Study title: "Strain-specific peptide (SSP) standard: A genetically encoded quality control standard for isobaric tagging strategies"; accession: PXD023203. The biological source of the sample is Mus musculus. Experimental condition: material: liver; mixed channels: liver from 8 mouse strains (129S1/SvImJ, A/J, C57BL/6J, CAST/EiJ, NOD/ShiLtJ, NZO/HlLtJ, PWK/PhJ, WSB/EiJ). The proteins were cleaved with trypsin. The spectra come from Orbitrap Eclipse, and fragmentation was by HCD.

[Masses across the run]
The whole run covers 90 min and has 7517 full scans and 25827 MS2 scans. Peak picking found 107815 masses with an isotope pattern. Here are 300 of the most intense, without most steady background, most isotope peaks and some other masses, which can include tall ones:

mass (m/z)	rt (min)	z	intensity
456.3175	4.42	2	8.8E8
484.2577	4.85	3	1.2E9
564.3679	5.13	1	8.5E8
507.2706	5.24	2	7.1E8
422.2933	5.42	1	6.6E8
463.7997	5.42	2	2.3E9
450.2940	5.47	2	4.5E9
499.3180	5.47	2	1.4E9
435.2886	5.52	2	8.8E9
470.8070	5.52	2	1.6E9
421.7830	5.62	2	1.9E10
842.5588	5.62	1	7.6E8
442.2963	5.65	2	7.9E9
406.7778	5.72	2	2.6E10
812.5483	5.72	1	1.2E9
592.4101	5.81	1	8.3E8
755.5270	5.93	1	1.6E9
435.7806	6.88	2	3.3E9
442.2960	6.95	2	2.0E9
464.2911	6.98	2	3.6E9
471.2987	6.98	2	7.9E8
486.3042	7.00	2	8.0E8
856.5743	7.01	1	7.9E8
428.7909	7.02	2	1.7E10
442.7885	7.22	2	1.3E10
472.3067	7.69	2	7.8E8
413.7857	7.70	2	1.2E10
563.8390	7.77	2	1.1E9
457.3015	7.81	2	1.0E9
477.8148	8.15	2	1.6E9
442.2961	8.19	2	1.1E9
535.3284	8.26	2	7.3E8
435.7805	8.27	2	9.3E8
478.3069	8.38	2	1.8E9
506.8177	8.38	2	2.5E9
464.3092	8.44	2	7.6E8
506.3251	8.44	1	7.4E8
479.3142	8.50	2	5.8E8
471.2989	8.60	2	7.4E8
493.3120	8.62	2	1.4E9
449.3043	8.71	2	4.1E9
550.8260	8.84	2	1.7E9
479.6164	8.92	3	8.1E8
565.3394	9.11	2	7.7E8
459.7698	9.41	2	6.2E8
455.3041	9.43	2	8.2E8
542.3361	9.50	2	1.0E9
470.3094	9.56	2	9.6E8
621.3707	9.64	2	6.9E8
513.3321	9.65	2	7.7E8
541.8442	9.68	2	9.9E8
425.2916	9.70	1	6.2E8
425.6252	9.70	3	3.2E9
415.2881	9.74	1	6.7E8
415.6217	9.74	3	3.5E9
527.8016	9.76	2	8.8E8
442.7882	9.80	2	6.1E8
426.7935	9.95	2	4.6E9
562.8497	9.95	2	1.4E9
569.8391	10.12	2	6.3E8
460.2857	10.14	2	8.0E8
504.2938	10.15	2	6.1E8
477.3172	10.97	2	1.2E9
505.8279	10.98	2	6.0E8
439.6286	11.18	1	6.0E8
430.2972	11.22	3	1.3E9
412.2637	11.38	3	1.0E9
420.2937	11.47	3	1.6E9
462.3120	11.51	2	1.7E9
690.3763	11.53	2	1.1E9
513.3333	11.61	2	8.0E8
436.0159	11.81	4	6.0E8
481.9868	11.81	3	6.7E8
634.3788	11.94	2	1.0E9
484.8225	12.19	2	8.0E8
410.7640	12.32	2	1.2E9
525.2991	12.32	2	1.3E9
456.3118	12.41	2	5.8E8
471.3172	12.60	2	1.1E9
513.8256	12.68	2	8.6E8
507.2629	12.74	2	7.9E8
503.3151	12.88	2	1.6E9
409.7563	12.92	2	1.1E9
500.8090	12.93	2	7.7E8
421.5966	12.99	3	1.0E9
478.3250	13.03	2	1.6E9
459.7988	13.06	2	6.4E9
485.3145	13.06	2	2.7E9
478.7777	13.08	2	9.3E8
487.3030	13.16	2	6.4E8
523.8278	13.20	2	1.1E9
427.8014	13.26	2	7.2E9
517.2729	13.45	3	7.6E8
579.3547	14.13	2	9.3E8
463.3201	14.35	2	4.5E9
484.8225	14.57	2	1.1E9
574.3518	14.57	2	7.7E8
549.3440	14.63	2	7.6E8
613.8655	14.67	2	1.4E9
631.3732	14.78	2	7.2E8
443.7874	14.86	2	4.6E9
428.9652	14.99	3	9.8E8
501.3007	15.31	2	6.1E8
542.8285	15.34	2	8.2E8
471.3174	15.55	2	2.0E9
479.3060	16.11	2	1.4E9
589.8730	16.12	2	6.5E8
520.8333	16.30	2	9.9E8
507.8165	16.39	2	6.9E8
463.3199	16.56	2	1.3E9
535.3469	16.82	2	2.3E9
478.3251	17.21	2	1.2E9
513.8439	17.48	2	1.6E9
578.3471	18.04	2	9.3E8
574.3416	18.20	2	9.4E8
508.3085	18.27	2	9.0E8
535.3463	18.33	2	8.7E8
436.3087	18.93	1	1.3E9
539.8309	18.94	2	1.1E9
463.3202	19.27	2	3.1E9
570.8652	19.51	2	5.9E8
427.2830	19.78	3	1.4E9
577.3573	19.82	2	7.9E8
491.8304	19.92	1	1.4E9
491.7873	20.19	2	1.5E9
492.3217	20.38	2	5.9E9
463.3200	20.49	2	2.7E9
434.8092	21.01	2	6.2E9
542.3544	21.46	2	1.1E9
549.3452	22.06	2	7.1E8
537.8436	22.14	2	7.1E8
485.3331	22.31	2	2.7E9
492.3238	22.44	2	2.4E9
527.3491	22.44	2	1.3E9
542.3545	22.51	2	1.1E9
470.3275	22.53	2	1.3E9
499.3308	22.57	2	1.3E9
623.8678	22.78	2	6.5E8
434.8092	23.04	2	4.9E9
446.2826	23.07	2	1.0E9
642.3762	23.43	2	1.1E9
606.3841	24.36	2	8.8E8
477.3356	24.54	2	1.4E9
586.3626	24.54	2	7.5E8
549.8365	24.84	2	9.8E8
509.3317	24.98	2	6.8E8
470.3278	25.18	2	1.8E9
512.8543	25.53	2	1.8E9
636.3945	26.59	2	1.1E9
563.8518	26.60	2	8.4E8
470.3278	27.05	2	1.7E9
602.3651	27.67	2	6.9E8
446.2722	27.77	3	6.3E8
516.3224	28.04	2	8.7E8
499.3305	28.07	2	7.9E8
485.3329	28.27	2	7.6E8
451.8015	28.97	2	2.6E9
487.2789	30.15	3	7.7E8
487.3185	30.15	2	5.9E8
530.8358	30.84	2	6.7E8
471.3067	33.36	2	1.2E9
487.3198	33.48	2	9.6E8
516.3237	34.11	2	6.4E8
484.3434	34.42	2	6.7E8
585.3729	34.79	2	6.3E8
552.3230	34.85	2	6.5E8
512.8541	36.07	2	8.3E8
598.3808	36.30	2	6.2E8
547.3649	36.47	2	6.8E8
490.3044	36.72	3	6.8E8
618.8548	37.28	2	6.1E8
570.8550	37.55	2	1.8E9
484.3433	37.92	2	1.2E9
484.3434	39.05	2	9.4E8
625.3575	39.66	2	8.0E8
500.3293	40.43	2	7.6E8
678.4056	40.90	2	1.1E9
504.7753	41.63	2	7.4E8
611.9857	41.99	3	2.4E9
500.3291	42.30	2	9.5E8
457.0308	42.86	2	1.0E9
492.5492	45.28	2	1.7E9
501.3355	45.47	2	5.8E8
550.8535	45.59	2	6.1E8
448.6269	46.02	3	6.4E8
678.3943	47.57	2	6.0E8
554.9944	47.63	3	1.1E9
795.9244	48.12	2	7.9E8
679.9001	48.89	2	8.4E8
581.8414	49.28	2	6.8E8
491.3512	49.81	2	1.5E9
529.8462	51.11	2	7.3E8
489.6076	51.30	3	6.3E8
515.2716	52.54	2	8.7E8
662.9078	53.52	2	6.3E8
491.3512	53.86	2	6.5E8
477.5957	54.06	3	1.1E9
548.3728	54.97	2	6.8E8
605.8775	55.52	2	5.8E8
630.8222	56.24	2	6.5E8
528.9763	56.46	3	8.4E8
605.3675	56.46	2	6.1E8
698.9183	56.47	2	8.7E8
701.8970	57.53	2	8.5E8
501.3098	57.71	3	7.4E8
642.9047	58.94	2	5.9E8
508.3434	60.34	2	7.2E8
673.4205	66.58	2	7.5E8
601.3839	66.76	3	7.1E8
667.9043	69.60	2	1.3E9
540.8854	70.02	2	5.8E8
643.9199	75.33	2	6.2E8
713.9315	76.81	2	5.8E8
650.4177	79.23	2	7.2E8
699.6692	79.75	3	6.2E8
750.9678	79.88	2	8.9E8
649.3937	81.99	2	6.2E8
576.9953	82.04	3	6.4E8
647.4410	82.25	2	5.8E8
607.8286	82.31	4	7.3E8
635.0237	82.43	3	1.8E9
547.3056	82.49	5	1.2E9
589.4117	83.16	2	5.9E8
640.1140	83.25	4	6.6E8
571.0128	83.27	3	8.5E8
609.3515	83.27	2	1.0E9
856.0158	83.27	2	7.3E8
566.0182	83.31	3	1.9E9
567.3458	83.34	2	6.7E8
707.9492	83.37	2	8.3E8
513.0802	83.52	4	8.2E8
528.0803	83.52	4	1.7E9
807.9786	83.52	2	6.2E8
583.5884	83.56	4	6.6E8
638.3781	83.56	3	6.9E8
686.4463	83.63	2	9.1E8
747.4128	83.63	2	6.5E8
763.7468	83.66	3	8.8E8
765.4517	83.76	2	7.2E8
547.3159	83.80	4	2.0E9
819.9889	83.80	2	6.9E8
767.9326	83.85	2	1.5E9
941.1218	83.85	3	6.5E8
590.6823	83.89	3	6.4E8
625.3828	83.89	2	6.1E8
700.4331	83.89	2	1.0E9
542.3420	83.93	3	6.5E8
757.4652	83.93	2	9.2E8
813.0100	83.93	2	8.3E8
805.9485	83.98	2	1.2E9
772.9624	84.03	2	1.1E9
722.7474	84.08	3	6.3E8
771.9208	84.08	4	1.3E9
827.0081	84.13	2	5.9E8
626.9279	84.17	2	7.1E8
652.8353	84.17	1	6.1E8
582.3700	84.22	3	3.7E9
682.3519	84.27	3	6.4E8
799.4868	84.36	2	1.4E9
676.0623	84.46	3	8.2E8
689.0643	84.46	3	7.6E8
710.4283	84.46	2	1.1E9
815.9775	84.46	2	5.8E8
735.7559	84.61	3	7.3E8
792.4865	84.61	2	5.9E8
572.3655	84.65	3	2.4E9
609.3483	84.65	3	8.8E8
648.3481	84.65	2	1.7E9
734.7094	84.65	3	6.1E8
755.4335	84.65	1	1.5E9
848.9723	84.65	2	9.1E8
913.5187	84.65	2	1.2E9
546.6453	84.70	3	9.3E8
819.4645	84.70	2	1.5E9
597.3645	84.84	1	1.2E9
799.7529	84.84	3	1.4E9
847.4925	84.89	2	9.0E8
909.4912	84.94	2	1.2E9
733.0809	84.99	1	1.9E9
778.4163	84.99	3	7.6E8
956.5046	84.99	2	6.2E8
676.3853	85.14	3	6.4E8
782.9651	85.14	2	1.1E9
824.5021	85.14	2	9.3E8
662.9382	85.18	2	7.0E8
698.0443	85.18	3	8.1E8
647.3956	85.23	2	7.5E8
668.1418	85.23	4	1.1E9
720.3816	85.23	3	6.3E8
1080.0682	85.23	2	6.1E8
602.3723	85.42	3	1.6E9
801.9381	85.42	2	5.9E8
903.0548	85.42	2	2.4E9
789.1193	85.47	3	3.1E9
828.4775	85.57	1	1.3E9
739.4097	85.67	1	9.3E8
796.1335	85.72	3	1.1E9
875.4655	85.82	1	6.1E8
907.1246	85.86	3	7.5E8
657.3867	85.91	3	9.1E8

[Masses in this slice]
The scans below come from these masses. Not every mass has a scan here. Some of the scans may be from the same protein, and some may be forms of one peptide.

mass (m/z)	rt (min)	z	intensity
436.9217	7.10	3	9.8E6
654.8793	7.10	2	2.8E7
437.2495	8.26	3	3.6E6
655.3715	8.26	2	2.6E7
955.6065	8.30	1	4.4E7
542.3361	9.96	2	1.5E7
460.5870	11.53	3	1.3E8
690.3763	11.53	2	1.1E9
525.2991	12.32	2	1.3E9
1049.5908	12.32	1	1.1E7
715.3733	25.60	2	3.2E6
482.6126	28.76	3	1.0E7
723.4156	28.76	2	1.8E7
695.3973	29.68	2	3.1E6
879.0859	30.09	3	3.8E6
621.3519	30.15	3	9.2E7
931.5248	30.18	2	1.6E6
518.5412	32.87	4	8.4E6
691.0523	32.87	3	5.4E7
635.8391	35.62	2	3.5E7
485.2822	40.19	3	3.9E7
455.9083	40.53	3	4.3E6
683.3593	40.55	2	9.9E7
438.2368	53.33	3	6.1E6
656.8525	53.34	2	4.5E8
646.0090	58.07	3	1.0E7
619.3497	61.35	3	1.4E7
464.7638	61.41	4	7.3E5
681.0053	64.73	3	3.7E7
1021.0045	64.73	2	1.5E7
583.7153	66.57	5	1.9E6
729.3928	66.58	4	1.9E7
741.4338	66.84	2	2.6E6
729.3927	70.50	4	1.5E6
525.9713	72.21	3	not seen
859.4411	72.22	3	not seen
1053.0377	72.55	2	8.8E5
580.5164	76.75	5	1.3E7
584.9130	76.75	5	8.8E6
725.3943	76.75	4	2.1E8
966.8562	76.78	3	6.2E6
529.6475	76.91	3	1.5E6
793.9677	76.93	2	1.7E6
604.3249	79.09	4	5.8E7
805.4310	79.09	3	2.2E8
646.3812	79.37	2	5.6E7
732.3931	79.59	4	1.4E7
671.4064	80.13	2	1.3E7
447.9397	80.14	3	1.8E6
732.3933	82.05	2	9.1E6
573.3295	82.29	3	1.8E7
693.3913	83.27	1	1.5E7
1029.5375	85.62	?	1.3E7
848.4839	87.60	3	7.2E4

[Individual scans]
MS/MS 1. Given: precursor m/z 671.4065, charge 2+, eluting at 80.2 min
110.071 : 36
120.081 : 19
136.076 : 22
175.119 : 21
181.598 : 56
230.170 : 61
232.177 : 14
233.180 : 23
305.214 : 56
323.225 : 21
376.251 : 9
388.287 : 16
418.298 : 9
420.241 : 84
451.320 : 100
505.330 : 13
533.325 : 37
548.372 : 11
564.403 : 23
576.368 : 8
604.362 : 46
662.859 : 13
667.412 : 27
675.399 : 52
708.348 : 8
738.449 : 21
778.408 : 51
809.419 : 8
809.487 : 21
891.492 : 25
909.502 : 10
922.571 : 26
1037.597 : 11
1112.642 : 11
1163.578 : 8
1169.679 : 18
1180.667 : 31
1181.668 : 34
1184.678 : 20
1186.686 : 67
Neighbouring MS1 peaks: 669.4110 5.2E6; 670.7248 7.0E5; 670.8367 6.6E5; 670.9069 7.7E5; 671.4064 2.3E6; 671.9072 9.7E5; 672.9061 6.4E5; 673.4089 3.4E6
Assigned peaks: 451.320 y1+; 564.403 y2+; 667.412 y3+; 738.449 y4+; 809.487 y5+; 922.571 y6+; 420.241 b1+; 533.325 b2+; 604.362 b3+; 675.399 b4+; 778.408 b5+; 891.492 b6+; 505.330 a2+; 576.368 a3+; 305.214 tag ion
Possible sequences: {"[+304.2071]-DLAACIK[+304.2071]": "firm, 99%"}

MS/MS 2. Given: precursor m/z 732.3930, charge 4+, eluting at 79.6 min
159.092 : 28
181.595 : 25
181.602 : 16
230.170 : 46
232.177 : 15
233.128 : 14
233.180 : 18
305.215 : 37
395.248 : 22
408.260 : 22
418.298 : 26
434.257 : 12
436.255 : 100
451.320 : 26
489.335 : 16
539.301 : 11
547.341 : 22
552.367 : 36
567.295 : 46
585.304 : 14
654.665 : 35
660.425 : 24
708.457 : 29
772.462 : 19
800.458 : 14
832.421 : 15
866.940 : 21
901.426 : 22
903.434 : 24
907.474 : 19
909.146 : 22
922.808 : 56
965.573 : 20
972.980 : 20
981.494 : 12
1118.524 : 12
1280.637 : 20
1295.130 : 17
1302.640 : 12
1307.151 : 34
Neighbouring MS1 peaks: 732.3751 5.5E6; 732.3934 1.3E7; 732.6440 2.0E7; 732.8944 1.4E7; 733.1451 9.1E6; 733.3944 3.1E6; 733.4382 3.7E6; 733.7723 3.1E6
Assigned peaks: 451.320 y1+; 552.367 y2+; 708.457 y4+; 965.573 y6+; 418.298 b1+; 489.335 b2+; 539.301 b7++; 981.494 b15++; 654.665 b15+++; 800.458 b5-NH3+; 866.940 b13-NH3++; 972.980 b15-NH3++; 159.092 immonium W; 305.215 tag ion
Possible sequences: {"[+304.2071]-IAS[+27.9949]GRPYNPSMSRPDAWGVTK[+304.2071]": "speculative, 15%", "[+304.2071]-IASGRPYNPS[+27.9949]MSRPDAWGVTK[+304.2071]": "speculative, 10%", "[+304.2071]-IASGRPYNPSMS[+27.9949]RPDAWGVTK[+304.2071]": "speculative, 10%"}

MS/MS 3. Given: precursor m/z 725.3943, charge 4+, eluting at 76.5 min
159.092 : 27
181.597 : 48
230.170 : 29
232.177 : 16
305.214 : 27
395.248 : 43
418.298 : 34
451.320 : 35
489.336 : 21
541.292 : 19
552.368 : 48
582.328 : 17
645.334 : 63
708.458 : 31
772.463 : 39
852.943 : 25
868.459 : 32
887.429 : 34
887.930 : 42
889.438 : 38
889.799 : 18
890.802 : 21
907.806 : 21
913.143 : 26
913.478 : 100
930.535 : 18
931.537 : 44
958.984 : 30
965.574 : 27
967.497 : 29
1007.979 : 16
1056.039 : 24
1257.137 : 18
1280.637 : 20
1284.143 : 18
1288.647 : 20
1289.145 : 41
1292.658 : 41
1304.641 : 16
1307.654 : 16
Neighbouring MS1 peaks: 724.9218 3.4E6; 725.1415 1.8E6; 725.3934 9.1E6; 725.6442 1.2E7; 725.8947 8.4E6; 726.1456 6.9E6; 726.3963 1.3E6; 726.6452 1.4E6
Assigned peaks: 451.320 y1+; 552.368 y2+; 708.458 y4+; 965.574 y6+; 868.459 y13++; 418.298 b1+; 489.336 b2+; 395.248 b5++; 582.328 b8++; 967.497 b15++; 645.334 b15+++; 772.463 b5-NH3+; 852.943 b13-NH3++; 958.984 b15-NH3++; 159.092 immonium W; 305.214 tag ion
Possible sequences: {"[+304.2071]-IASGRPYNPSMSRPDAWGVTK[+304.2071]": "good, 90%"}

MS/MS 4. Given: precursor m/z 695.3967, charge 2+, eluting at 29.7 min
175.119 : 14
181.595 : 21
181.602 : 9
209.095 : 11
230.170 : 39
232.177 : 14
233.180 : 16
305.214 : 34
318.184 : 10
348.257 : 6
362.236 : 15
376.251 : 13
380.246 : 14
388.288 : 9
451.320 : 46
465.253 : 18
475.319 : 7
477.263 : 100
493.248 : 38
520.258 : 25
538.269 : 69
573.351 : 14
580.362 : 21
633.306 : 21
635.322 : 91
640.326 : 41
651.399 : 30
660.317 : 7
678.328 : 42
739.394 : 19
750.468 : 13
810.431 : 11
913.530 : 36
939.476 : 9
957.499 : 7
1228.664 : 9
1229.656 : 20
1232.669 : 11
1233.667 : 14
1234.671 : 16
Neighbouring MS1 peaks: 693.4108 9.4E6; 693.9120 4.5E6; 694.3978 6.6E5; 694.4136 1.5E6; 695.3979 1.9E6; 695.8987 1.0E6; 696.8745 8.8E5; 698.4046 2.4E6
Assigned peaks: 451.320 y1+; 580.362 y2+; 651.399 y3+; 750.468 y4+; 913.530 y5+; 362.236 b1+; 477.263 b2+; 640.326 b3+; 739.394 b4+; 810.431 b5+; 939.476 b6+; 305.214 tag ion
Possible sequences: {"[+304.2071]-GN[+0.9840]YVAEK[+304.2071]": "firm, 99%"}

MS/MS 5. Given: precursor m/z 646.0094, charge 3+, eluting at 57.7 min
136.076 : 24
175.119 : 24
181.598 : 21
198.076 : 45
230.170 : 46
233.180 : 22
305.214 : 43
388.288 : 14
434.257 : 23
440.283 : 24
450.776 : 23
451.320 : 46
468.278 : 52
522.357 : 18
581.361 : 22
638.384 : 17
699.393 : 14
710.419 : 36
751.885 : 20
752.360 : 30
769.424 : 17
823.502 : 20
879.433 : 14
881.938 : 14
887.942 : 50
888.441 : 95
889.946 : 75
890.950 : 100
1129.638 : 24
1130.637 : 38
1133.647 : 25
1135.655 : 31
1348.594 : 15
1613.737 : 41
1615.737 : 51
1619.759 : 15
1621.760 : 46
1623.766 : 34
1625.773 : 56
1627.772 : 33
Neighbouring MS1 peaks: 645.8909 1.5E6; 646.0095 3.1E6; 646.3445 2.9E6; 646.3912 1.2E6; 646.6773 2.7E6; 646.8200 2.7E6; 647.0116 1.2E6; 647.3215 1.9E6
Assigned peaks: nothing assigned
Possible sequences: no reliable match

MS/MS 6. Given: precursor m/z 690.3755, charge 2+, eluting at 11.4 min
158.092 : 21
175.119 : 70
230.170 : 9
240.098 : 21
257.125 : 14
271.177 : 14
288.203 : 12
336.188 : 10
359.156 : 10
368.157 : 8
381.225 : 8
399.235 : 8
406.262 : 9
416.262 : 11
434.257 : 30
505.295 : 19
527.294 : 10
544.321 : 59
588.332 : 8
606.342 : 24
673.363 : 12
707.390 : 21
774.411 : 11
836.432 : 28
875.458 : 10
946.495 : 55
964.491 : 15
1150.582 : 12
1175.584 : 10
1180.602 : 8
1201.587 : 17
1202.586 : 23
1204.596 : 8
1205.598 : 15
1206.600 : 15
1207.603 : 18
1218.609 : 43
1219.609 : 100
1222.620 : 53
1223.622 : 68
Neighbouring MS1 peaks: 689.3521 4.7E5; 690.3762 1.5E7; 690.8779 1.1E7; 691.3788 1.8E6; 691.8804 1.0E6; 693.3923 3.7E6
Assigned peaks: 175.119 y1+; 288.203 y2+; 416.262 y3+; 544.321 y4+; 673.363 y5+; 774.411 y6+; 875.458 y7+; 946.495 y8+; 434.257 b1+; 505.295 b2+; 606.342 b3+; 707.390 b4+; 836.432 b5+; 964.491 b6+; 158.092 y1-NH3+; 271.177 y2-NH3+; 399.235 y3-NH3+; 527.294 y4-NH3+; 588.332 b3-H2O+; 406.262 a1+; 257.125 int. QQ; 359.156 int. TEQ
Possible sequences: {"[+304.2071]-EATTEQQLR": "firm, 99%"}

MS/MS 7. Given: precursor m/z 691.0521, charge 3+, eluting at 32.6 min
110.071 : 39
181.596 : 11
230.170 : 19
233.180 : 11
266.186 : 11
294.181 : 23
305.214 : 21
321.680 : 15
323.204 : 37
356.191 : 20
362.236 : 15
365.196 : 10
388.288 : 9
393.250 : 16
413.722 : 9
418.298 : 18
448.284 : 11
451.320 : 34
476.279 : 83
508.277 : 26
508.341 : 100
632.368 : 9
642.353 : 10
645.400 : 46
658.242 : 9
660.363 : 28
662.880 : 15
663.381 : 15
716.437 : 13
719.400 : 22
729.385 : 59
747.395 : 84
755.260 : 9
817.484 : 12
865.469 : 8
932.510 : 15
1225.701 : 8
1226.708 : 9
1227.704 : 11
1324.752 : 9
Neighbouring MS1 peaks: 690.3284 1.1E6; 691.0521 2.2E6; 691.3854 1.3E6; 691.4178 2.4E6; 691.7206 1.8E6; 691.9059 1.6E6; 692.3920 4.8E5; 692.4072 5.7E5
Assigned peaks: 451.320 y1+; 508.341 y2+; 645.400 y3+; 323.204 y3++; 716.437 y4+; 817.484 y5+; 932.510 y6+; 1227.704 y9+; 1324.752 y10+; 662.880 y10++; 362.236 b1+; 476.279 b2+; 660.363 b4+; 747.395 b5+; 642.353 b4-H2O+; 729.385 b5-H2O+; 448.284 a2+; 632.368 a4+; 719.400 a5+; 294.181 int. PPV; 393.250 int. PPVV; 508.277 int. PPVVD; 110.071 immonium H; 305.214 tag ion; 663.381 y10++ isotope
Possible sequences: {"[+304.2071]-GNPSSPPVVDTAHGK[+304.2071]": "firm, 99%"}

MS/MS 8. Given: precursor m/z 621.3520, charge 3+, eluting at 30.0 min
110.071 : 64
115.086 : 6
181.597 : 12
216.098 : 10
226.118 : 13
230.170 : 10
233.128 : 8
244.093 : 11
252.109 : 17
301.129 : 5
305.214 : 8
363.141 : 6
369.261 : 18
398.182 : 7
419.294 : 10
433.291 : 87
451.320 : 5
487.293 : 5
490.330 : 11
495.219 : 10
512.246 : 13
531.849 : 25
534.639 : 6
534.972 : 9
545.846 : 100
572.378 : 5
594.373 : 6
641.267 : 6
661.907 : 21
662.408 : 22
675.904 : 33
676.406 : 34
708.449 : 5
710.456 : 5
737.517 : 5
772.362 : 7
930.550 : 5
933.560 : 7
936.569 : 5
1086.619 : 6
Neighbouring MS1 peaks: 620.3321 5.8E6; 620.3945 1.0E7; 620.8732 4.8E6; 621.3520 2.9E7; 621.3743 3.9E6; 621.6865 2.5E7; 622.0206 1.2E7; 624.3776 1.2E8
Assigned peaks: 512.246 y4+; 772.362 y6+; 737.517 b1+; 369.261 b1++; 433.291 b2++; 545.846 b4++; 594.373 b5++; 675.904 b6++; 495.219 y4-NH3+; 216.098 int. NE-CO; 226.118 int. QP; 244.093 int. NE; 252.109 int. HN; 301.129 int. YH; 398.182 int. PYH; 641.267 int. PYHNE; 110.071 immonium H; 305.214 tag ion; 676.406 b6++ isotope
Possible sequences: {"[+304.2071]-K[+304.2071]QPQPYHNEL": "firm, 99%"}

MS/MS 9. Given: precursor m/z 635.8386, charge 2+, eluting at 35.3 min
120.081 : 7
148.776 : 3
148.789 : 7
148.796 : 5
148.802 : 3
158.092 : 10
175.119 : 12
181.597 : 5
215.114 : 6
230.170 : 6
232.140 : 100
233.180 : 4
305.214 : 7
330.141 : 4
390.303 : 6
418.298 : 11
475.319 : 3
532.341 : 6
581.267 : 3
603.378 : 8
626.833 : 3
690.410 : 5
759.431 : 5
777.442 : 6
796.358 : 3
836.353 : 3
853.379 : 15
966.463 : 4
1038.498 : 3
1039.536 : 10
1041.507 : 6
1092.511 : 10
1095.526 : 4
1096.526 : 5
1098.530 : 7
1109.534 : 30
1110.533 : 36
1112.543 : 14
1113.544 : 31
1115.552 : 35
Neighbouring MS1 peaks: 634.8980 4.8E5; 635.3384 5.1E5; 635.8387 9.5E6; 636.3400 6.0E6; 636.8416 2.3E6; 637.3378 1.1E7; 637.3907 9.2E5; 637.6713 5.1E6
Assigned peaks: 175.119 y1+; 232.140 y2+; 581.267 y5+; 796.358 y8+; 853.379 y9+; 418.298 b1+; 475.319 b2+; 532.341 b3+; 603.378 b4+; 690.410 b5+; 777.442 b6+; 1039.536 b8+; 158.092 y1-NH3+; 215.114 y2-NH3+; 330.141 y3-NH3+; 836.353 y9-NH3+; 759.431 b6-H2O+; 390.303 a1+; 626.833 p-H2O++; 120.081 immonium F; 305.214 tag ion
Possible sequences: {"[+304.2071]-LGGASSFDGR": "firm, 99%"}

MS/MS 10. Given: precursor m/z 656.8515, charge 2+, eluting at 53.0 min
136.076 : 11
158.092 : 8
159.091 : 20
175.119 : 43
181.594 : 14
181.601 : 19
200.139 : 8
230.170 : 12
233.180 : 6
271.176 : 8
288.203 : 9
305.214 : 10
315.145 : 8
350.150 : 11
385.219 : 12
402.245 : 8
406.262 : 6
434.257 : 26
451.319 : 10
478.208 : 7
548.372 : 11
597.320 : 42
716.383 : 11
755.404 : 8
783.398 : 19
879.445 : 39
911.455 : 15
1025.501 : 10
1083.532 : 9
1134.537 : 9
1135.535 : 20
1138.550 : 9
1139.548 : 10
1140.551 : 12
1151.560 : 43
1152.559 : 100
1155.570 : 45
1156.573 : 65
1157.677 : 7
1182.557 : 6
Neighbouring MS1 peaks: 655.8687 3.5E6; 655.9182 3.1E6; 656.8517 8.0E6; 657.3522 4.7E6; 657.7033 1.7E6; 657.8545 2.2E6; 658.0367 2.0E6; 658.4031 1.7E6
Assigned peaks: 175.119 y1+; 288.203 y2+; 402.245 y3+; 716.383 y5+; 879.445 y6+; 434.257 b1+; 597.320 b2+; 783.398 b3+; 911.455 b4+; 1025.501 b5+; 158.092 y1-NH3+; 271.176 y2-NH3+; 385.219 y3-NH3+; 406.262 a1+; 755.404 a3+; 478.208 int. YWQ; 136.076 immonium Y; 159.091 immonium W; 305.214 tag ion
Possible sequences: {"[+304.2071]-EYWQNLR": "firm, 99%"}

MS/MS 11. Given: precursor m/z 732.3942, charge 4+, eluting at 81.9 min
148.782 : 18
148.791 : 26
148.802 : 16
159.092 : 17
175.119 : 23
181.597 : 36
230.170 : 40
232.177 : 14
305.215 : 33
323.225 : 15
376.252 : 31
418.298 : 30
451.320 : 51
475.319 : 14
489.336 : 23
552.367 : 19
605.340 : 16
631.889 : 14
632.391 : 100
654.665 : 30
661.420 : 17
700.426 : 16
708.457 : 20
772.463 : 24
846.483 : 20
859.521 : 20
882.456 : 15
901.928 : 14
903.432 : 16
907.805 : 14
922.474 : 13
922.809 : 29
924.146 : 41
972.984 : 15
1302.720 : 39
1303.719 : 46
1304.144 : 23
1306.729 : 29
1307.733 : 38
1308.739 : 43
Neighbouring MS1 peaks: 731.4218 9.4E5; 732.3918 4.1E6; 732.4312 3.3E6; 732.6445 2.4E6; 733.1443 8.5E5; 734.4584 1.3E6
Assigned peaks: 451.320 y1+; 552.367 y2+; 708.457 y4+; 882.456 y13++; 418.298 b1+; 489.336 b2+; 654.665 b15+++; 772.463 b5-NH3+; 972.984 b15-NH3++; 159.092 immonium W; 305.215 tag ion
Possible sequences: {"[+304.2071]-IASGRPYNPS[+27.9949]MSRPDAWGVTK[+304.2071]": "speculative, 20%", "[+304.2071]-IASGRPYNPSMS[+27.9949]RPDAWGVTK[+304.2071]": "speculative, 20%"}

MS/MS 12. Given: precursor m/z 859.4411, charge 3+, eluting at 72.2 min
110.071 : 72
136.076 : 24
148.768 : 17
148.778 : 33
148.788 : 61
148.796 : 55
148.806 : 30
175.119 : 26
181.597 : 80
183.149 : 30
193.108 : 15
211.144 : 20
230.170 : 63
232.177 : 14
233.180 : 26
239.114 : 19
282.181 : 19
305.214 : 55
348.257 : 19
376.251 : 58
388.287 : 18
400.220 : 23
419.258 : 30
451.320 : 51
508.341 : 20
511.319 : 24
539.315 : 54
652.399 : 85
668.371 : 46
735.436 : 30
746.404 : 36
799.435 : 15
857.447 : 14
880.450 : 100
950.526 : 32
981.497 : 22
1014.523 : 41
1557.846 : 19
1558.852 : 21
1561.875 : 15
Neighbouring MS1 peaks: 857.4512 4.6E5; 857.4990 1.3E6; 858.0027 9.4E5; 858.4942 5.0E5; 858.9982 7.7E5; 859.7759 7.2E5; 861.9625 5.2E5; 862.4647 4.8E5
Assigned peaks: 451.320 y1+; 508.341 y2+; 668.371 y3+; 880.450 y5+; 981.497 y6+; 376.251 b1+; 539.315 b2+; 652.399 b3+; 799.435 b4+; 1014.523 b6+; 735.436 b4-CH4SO+; 950.526 b6-CH4SO+; 348.257 a1+; 511.319 a2+; 183.149 int. PL-CO; 211.144 int. PL; 239.114 int. HT; 282.181 int. PLA; 110.071 immonium H; 136.076 immonium Y; 305.214 tag ion
Possible sequences: {"[+304.2071]-AYLM[+15.9949]SQPLAYHTPDC[+57.0215]GK[+304.2071]": "firm, 99%"}

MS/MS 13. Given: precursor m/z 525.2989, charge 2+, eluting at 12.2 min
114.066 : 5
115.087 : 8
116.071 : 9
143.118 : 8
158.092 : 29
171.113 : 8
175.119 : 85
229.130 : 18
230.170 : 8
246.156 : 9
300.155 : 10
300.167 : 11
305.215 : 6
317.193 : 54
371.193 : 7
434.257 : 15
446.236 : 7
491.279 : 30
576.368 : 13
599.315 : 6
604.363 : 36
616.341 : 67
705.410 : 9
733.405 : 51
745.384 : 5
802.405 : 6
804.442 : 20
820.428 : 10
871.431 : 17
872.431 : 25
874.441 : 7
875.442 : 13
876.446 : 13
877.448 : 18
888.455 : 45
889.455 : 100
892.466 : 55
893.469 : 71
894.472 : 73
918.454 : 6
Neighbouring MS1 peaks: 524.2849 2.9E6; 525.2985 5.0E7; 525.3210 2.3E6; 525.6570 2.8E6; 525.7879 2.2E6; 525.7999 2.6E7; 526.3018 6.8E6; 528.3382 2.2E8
Assigned peaks: 175.119 y1+; 246.156 y2+; 317.193 y3+; 446.236 y4+; 616.341 y6+; 434.257 b1+; 491.279 b2+; 604.363 b3+; 733.405 b4+; 804.442 b5+; 158.092 y1-NH3+; 229.130 y2-NH3+; 300.167 y3-NH3+; 599.315 y6-NH3+; 576.368 a3+; 705.410 a4+; 143.118 int. GL-CO; 171.113 int. GL; 300.155 int. GLE; 371.193 int. GLEA; 305.215 tag ion
Possible sequences: {"[+304.2071]-EGLEAAR": "good, 90%"}

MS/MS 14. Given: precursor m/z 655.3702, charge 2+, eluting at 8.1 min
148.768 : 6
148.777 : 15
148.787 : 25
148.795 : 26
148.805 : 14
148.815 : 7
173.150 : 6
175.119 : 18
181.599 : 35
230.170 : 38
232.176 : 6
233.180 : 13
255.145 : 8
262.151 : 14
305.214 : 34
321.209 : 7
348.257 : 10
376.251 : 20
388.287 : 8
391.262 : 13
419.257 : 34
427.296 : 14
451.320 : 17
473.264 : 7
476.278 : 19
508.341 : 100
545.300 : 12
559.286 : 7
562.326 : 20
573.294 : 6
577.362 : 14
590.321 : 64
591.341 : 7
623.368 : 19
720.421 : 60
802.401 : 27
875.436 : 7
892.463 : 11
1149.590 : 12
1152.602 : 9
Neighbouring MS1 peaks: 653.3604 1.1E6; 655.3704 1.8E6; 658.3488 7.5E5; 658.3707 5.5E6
Assigned peaks: 451.320 y1+; 508.341 y2+; 623.368 y3+; 720.421 y4+; 419.257 b1+; 476.278 b2+; 590.321 b3+; 802.401 b5+; 573.294 b3-NH3+; 391.262 a1+; 562.326 a3+; 305.214 tag ion
Possible sequences: {"[+304.2071]-NGNPN[+0.9840]GK[+304.2071]": "firm, 99%"}

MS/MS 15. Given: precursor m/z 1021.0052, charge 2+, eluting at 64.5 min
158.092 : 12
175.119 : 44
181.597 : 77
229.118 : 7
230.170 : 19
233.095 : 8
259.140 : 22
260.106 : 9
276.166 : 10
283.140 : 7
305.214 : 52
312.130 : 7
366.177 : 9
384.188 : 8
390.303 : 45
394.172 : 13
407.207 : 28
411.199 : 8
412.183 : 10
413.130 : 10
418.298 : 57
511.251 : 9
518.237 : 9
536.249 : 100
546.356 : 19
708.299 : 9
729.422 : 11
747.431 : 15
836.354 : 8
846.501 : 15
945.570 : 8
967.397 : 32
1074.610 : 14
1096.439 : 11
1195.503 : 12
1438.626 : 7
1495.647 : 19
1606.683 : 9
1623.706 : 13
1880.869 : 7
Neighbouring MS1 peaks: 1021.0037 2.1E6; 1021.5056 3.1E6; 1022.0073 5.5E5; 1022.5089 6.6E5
Assigned peaks: 175.119 y1+; 276.166 y2+; 407.207 y3+; 536.249 y4+; 708.299 y6+; 836.354 y7+; 967.397 y8+; 1096.439 y9+; 1195.503 y10+; 1438.626 y13+; 1495.647 y14+; 1623.706 y15+; 418.298 b1+; 546.356 b2+; 747.431 b5+; 846.501 b6+; 945.570 b7+; 1074.610 b8+; 158.092 y1-NH3+; 259.140 y2-NH3+; 518.237 y4-H2O+; 1606.683 y15-NH3+; 729.422 b5-H2O+; 390.303 a1+; 229.118 int. VE; 233.095 int. MT; 260.106 int. MQ; 305.214 tag ion
Possible sequences: {"[+304.2071]-IQGGSVVEMQGDEMTR": "firm, 99%"}

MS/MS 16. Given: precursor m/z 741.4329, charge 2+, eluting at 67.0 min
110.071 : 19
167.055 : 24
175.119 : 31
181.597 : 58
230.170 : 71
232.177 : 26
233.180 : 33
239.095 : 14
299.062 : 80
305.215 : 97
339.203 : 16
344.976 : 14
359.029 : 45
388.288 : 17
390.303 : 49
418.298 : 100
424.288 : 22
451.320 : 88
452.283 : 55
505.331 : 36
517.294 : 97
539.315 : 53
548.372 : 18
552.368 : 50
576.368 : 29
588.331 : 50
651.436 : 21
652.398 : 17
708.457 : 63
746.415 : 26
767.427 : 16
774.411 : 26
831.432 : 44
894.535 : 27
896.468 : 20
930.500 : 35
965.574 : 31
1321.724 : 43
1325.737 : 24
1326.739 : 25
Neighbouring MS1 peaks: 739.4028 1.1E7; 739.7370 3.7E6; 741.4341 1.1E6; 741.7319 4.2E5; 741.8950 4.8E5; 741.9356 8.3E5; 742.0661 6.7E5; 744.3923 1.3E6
Relative to scan 3, the neutral mass is about 1416.70 Da lighter. Recurring here: scan 3's y1+, y2+, y4+ and y6+.
Assigned peaks: 451.320 y1+; 552.368 y2+; 651.436 y3+; 708.457 y4+; 894.535 y5+; 965.574 y6+; 517.294 b2+; 588.331 b3+; 774.411 b4+; 831.432 b5+; 930.500 b6+; 746.415 a4+; 305.215 tag ion
Possible sequences: {"[+304.2071]-PDAWGVTK[+304.2071]": "firm, 99%"}

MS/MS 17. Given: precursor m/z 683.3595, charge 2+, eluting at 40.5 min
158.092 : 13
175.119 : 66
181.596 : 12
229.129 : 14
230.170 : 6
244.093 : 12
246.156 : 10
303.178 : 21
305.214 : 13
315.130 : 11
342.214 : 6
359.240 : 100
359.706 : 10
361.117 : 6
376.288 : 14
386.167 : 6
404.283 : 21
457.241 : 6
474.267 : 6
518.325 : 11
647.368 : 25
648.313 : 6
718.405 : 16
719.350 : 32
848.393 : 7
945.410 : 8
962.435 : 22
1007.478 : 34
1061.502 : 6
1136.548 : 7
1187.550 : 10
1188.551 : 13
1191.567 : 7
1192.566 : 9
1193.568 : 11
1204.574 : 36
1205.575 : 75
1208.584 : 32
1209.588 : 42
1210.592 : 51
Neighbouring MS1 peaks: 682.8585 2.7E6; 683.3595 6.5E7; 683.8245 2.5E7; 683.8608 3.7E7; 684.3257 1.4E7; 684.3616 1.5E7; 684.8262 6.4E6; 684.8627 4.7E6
Assigned peaks: 175.119 y1+; 246.156 y2+; 359.240 y3+; 474.267 y4+; 648.313 y6+; 719.350 y7+; 848.393 y8+; 962.435 y9+; 404.283 b1+; 518.325 b2+; 647.368 b3+; 718.405 b4+; 1007.478 b7+; 158.092 y1-NH3+; 229.129 y2-NH3+; 342.214 y3-NH3+; 457.241 y4-NH3+; 945.410 y9-NH3+; 376.288 a1+; 244.093 int. NE; 315.130 int. NEA; 361.117 int. AACD; 386.167 int. NEAA; 305.214 tag ion
Possible sequences: {"[+304.2071]-VNEAACDIAR": "firm, 99%"}

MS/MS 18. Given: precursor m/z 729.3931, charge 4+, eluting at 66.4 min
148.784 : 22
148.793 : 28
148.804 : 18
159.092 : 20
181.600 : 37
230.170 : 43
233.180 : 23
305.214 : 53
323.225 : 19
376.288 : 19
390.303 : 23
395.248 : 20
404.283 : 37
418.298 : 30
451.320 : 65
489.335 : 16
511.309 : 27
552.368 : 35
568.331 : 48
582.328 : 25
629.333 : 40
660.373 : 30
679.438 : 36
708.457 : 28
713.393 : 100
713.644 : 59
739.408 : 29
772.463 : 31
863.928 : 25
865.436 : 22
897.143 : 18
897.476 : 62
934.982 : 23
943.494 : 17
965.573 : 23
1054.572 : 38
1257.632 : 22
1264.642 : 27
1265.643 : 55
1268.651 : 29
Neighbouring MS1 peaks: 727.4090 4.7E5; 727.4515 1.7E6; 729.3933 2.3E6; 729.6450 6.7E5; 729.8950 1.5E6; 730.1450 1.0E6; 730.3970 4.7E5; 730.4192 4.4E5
Compared with scan 3, the neutral mass is about 16.00 Da heavier. Recurring here: that scan's b1+, b2+, b5++, b8++, y1+, y2+, y4+ and y6+.
Assigned peaks: 451.320 y1+; 552.368 y2+; 708.457 y4+; 965.573 y6+; 418.298 b1+; 489.335 b2+; 395.248 b5++; 582.328 b8++; 772.463 b5-NH3+; 390.303 a1+; 713.393 p-CH4SO++++; 159.092 immonium W; 305.214 tag ion; 713.644 p-CH4SO++++ isotope
Possible sequences: {"[+304.2071]-IASGRPYNPSM[+15.9949]SRPDAWGVTK[+304.2071]": "good, 90%"}

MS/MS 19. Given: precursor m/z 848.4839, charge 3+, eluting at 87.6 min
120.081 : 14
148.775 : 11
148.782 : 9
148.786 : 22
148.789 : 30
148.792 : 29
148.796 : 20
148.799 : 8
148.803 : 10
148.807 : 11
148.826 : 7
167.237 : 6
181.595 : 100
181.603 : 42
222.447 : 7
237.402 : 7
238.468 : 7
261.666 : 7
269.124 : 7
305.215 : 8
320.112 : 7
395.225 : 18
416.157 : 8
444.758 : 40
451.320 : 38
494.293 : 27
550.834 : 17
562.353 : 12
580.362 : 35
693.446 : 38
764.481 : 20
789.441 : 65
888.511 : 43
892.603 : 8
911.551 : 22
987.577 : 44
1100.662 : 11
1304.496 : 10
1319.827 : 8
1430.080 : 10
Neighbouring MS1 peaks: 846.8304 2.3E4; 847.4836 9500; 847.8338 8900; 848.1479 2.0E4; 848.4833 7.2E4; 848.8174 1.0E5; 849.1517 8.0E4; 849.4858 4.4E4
Assigned peaks: 451.320 y1+; 580.362 y2+; 693.446 y3+; 764.481 y4+; 911.551 y5+; 789.441 b5+; 888.511 b6+; 987.577 b7+; 1100.662 b8+; 562.353 y2-H2O+; 120.081 immonium F; 305.215 tag ion
Possible sequences: {"[+304.2071]-LNAGEVVIGDGGFVFALEK[+304.2071]": "firm, 99%"}

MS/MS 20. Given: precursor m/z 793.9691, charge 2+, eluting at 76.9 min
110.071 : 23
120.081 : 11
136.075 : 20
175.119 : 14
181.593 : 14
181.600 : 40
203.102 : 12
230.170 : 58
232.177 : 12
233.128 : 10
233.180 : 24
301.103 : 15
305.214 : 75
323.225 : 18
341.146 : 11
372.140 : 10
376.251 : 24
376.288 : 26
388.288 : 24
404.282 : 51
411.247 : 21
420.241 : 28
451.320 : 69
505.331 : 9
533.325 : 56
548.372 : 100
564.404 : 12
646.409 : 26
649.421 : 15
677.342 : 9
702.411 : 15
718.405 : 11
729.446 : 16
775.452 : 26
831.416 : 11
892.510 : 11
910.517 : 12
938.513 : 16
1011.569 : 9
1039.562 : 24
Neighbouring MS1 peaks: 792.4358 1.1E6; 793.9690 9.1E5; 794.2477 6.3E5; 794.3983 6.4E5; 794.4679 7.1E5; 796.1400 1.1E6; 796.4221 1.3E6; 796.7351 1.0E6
Assigned peaks: 451.320 y1+; 548.372 y2+; 649.421 y3+; 404.282 b1+; 533.325 b2+; 646.409 b3+; 775.452 b4+; 938.513 b5+; 1039.562 b6+; 376.288 a1+; 505.331 a2+; 910.517 a5+; 1011.569 a6+; 136.075 immonium Y; 305.214 tag ion
Possible sequences: {"[+304.2071]-VEIT[+27.9949]YTPK[+304.2071]": "good, 85%"}

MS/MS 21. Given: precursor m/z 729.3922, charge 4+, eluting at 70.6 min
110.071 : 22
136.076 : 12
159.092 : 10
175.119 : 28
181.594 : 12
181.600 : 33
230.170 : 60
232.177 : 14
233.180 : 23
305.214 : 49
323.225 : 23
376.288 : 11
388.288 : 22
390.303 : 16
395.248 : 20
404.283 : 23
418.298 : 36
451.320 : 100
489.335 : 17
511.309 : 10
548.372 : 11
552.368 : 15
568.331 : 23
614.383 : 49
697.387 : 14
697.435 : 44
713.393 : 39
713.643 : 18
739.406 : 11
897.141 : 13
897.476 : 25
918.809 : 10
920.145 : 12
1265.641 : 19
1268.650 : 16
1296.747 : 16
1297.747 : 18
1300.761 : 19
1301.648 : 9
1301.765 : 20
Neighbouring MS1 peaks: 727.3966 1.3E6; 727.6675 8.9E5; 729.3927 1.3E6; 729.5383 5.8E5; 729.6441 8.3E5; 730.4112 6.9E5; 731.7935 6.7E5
The same precursor as scan 18, but 4 min later. The peaks in common include that scan's b1+, b2+, b5++, y1+ and y2+.
Assigned peaks: 451.320 y1+; 552.368 y2+; 418.298 b1+; 489.335 b2+; 395.248 b5++; 390.303 a1+; 548.372 a3+; 713.393 p-CH4SO++++; 136.076 immonium Y; 159.092 immonium W; 305.214 tag ion; 713.643 p-CH4SO++++ isotope
Possible sequences: {"[+304.2071]-IASGRPYNPSM[+15.9949]SRPDAWGVTK[+304.2071]": "good, 85%"}

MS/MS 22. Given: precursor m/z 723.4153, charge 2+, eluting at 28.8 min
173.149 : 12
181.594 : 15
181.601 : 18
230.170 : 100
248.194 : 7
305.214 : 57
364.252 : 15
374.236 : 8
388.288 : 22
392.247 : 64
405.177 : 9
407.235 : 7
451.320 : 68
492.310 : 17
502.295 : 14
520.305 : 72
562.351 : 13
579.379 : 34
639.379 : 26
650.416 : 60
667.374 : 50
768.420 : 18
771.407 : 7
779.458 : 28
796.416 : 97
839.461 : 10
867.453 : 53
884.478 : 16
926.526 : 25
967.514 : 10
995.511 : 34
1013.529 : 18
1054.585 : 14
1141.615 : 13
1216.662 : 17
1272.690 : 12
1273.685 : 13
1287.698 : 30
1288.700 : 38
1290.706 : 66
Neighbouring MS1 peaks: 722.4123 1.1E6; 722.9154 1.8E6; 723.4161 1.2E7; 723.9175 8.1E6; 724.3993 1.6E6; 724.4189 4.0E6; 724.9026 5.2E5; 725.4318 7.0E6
Assigned peaks: 451.320 y1+; 579.379 y2+; 650.416 y3+; 779.458 y4+; 926.526 y5+; 1054.585 y6+; 392.247 b1+; 520.305 b2+; 667.374 b3+; 796.416 b4+; 867.453 b5+; 995.511 b6+; 562.351 y2-NH3+; 502.295 b2-H2O+; 364.252 a1+; 492.310 a2+; 639.379 a3+; 768.420 a4+; 839.461 a5+; 967.514 a6+; 405.177 int. QFE; 305.214 tag ion
Possible sequences: {"[+304.2071]-SQFEAQK[+304.2071]": "firm, 99%"}

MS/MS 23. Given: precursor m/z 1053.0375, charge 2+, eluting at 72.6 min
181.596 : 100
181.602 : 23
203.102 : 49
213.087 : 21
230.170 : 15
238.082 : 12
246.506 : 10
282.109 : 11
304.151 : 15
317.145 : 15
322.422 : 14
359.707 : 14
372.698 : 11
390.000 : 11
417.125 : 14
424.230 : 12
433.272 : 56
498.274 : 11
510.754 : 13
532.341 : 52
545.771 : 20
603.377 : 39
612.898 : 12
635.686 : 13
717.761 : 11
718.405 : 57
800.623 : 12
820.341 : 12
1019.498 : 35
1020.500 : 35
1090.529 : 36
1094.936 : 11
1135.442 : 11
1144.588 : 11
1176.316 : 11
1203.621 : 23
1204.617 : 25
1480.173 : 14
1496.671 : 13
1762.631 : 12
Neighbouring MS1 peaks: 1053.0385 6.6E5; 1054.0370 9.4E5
Assigned peaks: 203.102 y2+; 304.151 y3+; 433.272 b1+; 532.341 b2+; 603.377 b3+; 718.405 b4+; 1019.498 b7+; 1090.529 b8+; 1203.621 b9+; 317.145 int. SQT; 417.125 int. DEGD; 1020.500 b7+ isotope; 1204.617 b9+ isotope
Possible sequences: {"[+304.2071]-QVADEGDALVAGGVSQTPS": "firm, 99%"}

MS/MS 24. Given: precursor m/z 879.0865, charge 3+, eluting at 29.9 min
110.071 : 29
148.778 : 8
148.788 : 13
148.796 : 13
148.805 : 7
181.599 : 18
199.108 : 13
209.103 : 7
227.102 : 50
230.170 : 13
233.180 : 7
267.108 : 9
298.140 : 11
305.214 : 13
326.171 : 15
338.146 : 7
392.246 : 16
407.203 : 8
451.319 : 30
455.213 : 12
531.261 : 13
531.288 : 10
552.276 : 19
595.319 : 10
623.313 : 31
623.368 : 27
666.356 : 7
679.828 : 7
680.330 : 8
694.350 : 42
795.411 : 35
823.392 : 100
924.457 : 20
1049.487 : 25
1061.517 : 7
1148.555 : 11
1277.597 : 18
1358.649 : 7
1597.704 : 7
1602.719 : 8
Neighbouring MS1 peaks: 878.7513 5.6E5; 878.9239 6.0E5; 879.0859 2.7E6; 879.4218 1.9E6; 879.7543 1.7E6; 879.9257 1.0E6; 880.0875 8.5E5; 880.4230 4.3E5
Assigned peaks: 451.319 y1+; 623.368 y3+; 795.411 y5+; 924.457 y6+; 1061.517 y7+; 531.261 y7++; 1358.649 y10+; 679.828 y10++; 392.246 b1+; 552.276 b2+; 623.313 b3+; 694.350 b4+; 823.392 b5+; 1049.487 b7+; 1148.555 b8+; 1277.597 b9+; 595.319 a3+; 666.356 a4+; 199.108 int. EP-CO; 209.103 int. AH; 227.102 int. EP; 267.108 int. HE; 298.140 int. AEP; 326.171 int. PEV; 338.146 int. EAH; 455.213 int. EPEV; 110.071 immonium H; 305.214 tag ion; 680.330 y10++ isotope
Possible sequences: {"[+304.2071]-SC[+57.0215]AAEPEVEPEAHEGDGDK[+304.2071]": "firm, 99%"}

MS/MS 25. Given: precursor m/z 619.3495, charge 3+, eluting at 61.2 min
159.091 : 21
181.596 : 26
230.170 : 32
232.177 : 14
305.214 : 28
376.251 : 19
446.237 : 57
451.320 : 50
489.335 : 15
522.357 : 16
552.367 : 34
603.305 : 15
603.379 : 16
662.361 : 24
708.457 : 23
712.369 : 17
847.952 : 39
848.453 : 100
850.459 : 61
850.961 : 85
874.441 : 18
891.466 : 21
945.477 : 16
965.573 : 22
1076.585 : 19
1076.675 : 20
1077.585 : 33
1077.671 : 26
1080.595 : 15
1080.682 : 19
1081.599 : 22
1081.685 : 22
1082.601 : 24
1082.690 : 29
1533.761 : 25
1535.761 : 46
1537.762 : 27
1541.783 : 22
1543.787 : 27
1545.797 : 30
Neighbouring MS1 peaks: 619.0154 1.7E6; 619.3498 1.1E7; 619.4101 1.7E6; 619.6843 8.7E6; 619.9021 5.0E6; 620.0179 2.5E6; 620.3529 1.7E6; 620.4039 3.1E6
Compared with scan 16, this peptide measures about 374.18 Da heavier. Recurring here: that scan's y1+, y2+, y4+ and y6+. Moved by the same mass: scan 16's b2+ to 891.466 (b5+ here).
Assigned peaks: 451.320 y1+; 552.367 y2+; 708.457 y4+; 965.573 y6+; 1080.595 y7+; 891.466 b5+; 446.237 b5++; 603.305 b8++; 662.361 b3-NH3+; 874.441 b5-NH3+; 945.477 b6-NH3+; 159.091 immonium W; 305.214 tag ion
Possible sequences: {"[+304.2071]-MSRPDAWGVTK[+304.2071]": "firm, 99%"}

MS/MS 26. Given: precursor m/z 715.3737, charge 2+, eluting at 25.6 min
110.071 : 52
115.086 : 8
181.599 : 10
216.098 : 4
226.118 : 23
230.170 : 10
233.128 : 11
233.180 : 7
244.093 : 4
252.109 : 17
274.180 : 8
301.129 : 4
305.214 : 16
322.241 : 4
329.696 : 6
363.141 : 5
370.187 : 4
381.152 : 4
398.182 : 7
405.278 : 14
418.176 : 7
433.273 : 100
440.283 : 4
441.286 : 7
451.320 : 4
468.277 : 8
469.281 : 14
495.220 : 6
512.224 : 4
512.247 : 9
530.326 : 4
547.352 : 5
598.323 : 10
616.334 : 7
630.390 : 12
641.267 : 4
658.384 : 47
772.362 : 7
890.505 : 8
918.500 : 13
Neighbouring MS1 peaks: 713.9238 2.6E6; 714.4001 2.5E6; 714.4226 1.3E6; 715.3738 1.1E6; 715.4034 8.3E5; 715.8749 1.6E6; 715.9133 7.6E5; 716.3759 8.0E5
Assigned peaks: 512.247 y4+; 772.362 y6+; 433.273 b1+; 530.326 b2+; 658.384 b3+; 918.500 b5+; 495.220 y4-NH3+; 405.278 a1+; 630.390 a3+; 890.505 a5+; 216.098 int. NE-CO; 226.118 int. PQ; 244.093 int. NE; 252.109 int. HN; 301.129 int. YH; 363.141 int. HNE-H2O; 381.152 int. HNE; 398.182 int. PYH; 512.224 int. PYHN; 641.267 int. PYHNE; 110.071 immonium H; 305.214 tag ion
Possible sequences: {"[+304.2071]-QPQPYHNEL": "good, 95%"}

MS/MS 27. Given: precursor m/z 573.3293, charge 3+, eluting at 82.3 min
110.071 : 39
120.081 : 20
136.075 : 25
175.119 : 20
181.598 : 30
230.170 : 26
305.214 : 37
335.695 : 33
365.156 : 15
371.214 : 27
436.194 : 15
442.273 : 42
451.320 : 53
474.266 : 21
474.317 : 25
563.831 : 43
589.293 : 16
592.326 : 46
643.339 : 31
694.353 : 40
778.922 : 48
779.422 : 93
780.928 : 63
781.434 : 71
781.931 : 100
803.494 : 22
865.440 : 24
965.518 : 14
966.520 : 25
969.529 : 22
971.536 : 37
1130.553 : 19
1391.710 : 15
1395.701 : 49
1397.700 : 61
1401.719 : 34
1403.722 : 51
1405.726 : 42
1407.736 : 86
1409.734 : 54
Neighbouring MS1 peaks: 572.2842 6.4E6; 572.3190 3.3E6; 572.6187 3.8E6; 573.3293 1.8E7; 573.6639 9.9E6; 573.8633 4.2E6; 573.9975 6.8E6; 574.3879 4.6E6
Assigned peaks: nothing assigned
Possible sequences: unknown

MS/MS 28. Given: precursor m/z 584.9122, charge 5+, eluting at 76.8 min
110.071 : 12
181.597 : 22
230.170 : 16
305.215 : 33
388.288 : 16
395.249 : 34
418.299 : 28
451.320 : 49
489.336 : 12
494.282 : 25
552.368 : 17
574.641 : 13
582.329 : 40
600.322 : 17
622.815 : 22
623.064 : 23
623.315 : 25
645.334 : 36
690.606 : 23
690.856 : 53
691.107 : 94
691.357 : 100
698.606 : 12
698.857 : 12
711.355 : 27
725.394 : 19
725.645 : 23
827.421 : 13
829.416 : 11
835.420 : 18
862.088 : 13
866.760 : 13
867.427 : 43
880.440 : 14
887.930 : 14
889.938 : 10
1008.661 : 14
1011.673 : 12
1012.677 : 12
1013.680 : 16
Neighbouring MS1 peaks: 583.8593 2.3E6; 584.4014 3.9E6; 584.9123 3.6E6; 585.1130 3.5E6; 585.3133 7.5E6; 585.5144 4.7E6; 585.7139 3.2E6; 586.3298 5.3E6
Assigned peaks: nothing assigned
Possible sequences: no peptide assigned

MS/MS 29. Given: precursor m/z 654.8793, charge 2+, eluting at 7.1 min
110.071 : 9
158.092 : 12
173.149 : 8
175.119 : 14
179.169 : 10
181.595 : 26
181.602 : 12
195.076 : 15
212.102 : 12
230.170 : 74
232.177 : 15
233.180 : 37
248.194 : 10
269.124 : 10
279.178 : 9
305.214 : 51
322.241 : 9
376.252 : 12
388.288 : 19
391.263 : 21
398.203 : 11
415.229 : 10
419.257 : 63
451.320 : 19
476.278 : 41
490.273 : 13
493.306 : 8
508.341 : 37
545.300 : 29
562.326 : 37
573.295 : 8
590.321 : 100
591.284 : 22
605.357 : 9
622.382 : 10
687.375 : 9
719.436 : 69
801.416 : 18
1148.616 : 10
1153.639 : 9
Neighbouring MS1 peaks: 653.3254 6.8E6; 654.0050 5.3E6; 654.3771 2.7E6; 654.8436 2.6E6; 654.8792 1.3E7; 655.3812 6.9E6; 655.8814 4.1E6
Against scan 14, this peptide measures about 0.98 Da lighter. The peaks in common include scan 14's b1+, b2+, b3+, y1+ and y2+. Moved by the same mass: scan 14's b5+ to 801.416, y3+ to 622.382, y4+ to 719.436.
Assigned peaks: 451.320 y1+; 508.341 y2+; 622.382 y3+; 719.436 y4+; 419.257 b1+; 476.278 b2+; 590.321 b3+; 687.375 b4+; 801.416 b5+; 605.357 y3-NH3+; 573.295 b3-NH3+; 391.263 a1+; 562.326 a3+; 212.102 int. NP; 269.124 int. GNP; 305.214 tag ion
Possible sequences: {"[+304.2071]-NGNPNGK[+304.2071]": "firm, 99%"}

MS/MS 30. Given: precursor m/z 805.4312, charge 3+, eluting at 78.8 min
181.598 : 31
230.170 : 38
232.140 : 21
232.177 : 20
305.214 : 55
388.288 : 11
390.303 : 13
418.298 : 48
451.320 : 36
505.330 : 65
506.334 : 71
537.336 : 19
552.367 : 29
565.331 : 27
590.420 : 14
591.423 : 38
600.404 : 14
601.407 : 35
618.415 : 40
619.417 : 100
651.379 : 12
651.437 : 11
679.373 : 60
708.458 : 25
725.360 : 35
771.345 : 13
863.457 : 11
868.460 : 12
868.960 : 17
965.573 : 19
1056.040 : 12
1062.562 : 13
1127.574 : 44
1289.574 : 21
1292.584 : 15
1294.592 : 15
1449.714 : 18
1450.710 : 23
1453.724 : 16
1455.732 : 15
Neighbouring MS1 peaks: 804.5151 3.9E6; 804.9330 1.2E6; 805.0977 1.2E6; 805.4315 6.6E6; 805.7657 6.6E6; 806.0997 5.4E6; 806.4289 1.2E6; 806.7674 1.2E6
Compared with scan 3, the neutral mass is about 484.28 Da lighter. The peaks in common include scan 3's y1+, y2+, y4+, y6+ and y13++. Shifted by that mass, divided by the ion's charge: that scan's b15++ to 725.360 (b10++ here).
Assigned peaks: 451.320 y1+; 552.367 y2+; 651.437 y3+; 708.458 y4+; 965.573 y6+; 868.460 y13++; 565.331 b2+; 679.373 b3+; 863.457 b5+; 1449.714 b10+; 725.360 b10++; 537.336 a2+; 651.379 a3+; 305.214 tag ion; 868.960 y13++ isotope; 1450.710 b10+ isotope
Possible sequences: {"[+304.2071]-PYNPSMSRPDAWGVTK[+304.2071]": "firm, 99%"}

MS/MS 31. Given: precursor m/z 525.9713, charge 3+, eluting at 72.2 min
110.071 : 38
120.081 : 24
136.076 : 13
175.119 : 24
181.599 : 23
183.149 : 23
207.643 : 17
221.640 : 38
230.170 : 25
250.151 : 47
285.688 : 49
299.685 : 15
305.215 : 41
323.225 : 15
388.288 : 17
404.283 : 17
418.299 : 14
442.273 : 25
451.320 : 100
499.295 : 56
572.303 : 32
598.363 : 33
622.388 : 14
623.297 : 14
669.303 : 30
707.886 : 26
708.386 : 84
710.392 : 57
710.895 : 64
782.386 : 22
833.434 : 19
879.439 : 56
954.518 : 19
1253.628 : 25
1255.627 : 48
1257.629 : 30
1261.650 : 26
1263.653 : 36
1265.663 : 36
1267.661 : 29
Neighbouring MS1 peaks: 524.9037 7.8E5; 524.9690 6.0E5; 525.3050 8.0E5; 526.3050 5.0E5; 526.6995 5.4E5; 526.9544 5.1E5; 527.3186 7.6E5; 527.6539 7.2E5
Assigned peaks: nothing assigned
Possible sequences: no reliable match

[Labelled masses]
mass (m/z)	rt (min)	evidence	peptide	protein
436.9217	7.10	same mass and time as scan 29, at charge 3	[+304.2071]-NGNPNGK[+304.2071]	Ces1f
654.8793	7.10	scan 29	[+304.2071]-NGNPNGK[+304.2071]	Ces1f
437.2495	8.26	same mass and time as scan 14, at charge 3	[+304.2071]-NGNPN[+0.9840]GK[+304.2071]	Ces1f
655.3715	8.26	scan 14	[+304.2071]-NGNPN[+0.9840]GK[+304.2071]	Ces1f
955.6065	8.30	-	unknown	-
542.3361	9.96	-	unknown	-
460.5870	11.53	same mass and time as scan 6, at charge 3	[+304.2071]-EATTEQQLR	Bhmt
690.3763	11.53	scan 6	[+304.2071]-EATTEQQLR	Bhmt
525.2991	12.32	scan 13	[+304.2071]-EGLEAAR	Bhmt (or a close relative)
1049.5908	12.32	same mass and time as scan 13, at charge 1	[+304.2071]-EGLEAAR	Bhmt (or a close relative)
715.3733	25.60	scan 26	[+304.2071]-QPQPYHNEL	Ces1f
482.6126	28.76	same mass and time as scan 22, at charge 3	[+304.2071]-SQFEAQK[+304.2071]	Idh1
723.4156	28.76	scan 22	[+304.2071]-SQFEAQK[+304.2071]	Idh1
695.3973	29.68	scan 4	[+304.2071]-GN[+0.9840]YVAEK[+304.2071]	Bhmt
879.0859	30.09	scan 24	[+304.2071]-SC[+57.0215]AAEPEVEPEAHEGDGDK[+304.2071]	Hdgf
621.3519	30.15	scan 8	[+304.2071]-K[+304.2071]QPQPYHNEL	Ces1f
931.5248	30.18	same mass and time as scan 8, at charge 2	[+304.2071]-K[+304.2071]QPQPYHNEL	Ces1f
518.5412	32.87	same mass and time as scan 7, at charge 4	[+304.2071]-GNPSSPPVVDTAHGK[+304.2071]	Ces1f
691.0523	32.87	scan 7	[+304.2071]-GNPSSPPVVDTAHGK[+304.2071]	Ces1f
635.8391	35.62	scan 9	[+304.2071]-LGGASSFDGR	Ces1f
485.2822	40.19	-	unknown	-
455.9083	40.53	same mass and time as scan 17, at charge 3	[+304.2071]-VNEAACDIAR	Bhmt
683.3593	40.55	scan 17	[+304.2071]-VNEAACDIAR	Bhmt
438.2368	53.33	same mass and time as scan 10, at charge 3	[+304.2071]-EYWQNLR	Bhmt
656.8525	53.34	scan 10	[+304.2071]-EYWQNLR	Bhmt
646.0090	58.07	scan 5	unknown	-
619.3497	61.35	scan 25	[+304.2071]-MSRPDAWGVTK[+304.2071]	Bhmt
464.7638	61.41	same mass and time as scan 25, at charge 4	[+304.2071]-MSRPDAWGVTK[+304.2071]	Bhmt
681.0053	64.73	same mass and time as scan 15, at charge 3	[+304.2071]-IQGGSVVEMQGDEMTR	Idh1
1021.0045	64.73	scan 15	[+304.2071]-IQGGSVVEMQGDEMTR	Idh1
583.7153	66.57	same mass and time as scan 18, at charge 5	[+304.2071]-IASGRPYNPSM[+15.9949]SRPDAWGVTK[+304.2071]	Bhmt
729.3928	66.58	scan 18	[+304.2071]-IASGRPYNPSM[+15.9949]SRPDAWGVTK[+304.2071]	Bhmt
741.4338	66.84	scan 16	[+304.2071]-PDAWGVTK[+304.2071]	Bhmt
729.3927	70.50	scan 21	[+304.2071]-IASGRPYNPSM[+15.9949]SRPDAWGVTK[+304.2071]	Bhmt
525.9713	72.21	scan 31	unknown	-
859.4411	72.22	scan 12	[+304.2071]-AYLM[+15.9949]SQPLAYHTPDC[+57.0215]GK[+304.2071]	Bhmt
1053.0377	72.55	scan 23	[+304.2071]-QVADEGDALVAGGVSQTPS	Bhmt
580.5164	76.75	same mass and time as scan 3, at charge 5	[+304.2071]-IASGRPYNPSMSRPDAWGVTK[+304.2071]	Bhmt
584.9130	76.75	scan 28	unknown	-
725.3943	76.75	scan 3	[+304.2071]-IASGRPYNPSMSRPDAWGVTK[+304.2071]	Bhmt
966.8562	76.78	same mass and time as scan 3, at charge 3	[+304.2071]-IASGRPYNPSMSRPDAWGVTK[+304.2071]	Bhmt
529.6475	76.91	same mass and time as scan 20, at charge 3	[+304.2071]-VEIT[+27.9949]YTPK[+304.2071]	Idh1
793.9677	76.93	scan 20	[+304.2071]-VEIT[+27.9949]YTPK[+304.2071]	Idh1
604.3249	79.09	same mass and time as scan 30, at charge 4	[+304.2071]-PYNPSMSRPDAWGVTK[+304.2071]	Bhmt
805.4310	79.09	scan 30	[+304.2071]-PYNPSMSRPDAWGVTK[+304.2071]	Bhmt
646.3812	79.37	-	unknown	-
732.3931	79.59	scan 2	[+304.2071]-IAS[+27.9949]GRPYNPSMSRPDAWGVTK[+304.2071] (only a guess)	Bhmt, if the peptide is right
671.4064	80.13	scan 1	[+304.2071]-DLAACIK[+304.2071]	Idh1
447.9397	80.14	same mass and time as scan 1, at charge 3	[+304.2071]-DLAACIK[+304.2071]	Idh1
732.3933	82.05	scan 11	[+304.2071]-IASGRPYNPS[+27.9949]MSRPDAWGVTK[+304.2071] (only a guess)	Bhmt, if the peptide is right
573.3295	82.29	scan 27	unknown	-
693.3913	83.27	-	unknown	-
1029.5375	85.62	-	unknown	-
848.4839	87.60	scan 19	[+304.2071]-LNAGEVVIGDGGFVFALEK[+304.2071]	Bhmt

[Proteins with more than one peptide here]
- Scans 1, 15, 20 and 22: 4 peptides of Isocitrate dehydrogenase [NADP] cytoplasmic (Idh1, O88844). These scans cover residues 5-20, 152-159, 237-243 and 375-381 of its 414 residues.
- Scans 3, 4, 6, 10, 12, 13, 16, 17, 18, 19, 21, 23, 25 and 30: 12 peptides of Betaine--homocysteine S-methyltransferase 1 (Bhmt, O35490). These scans cover residues 17-35, 87-93, 99-127, 233-239, 242-258, 350-377 and 387-395 of its 407 residues. 1 of the peptides could also come from a close relative. Scans 2 and 11 may belong here too.
- Scans 7, 8, 9, 14, 26 and 29: 5 peptides of Carboxylesterase 1F (Ces1f, Q91WU0). These scans cover residues 18-32, 146-155, 504-510 and 552-561 of its 561 residues.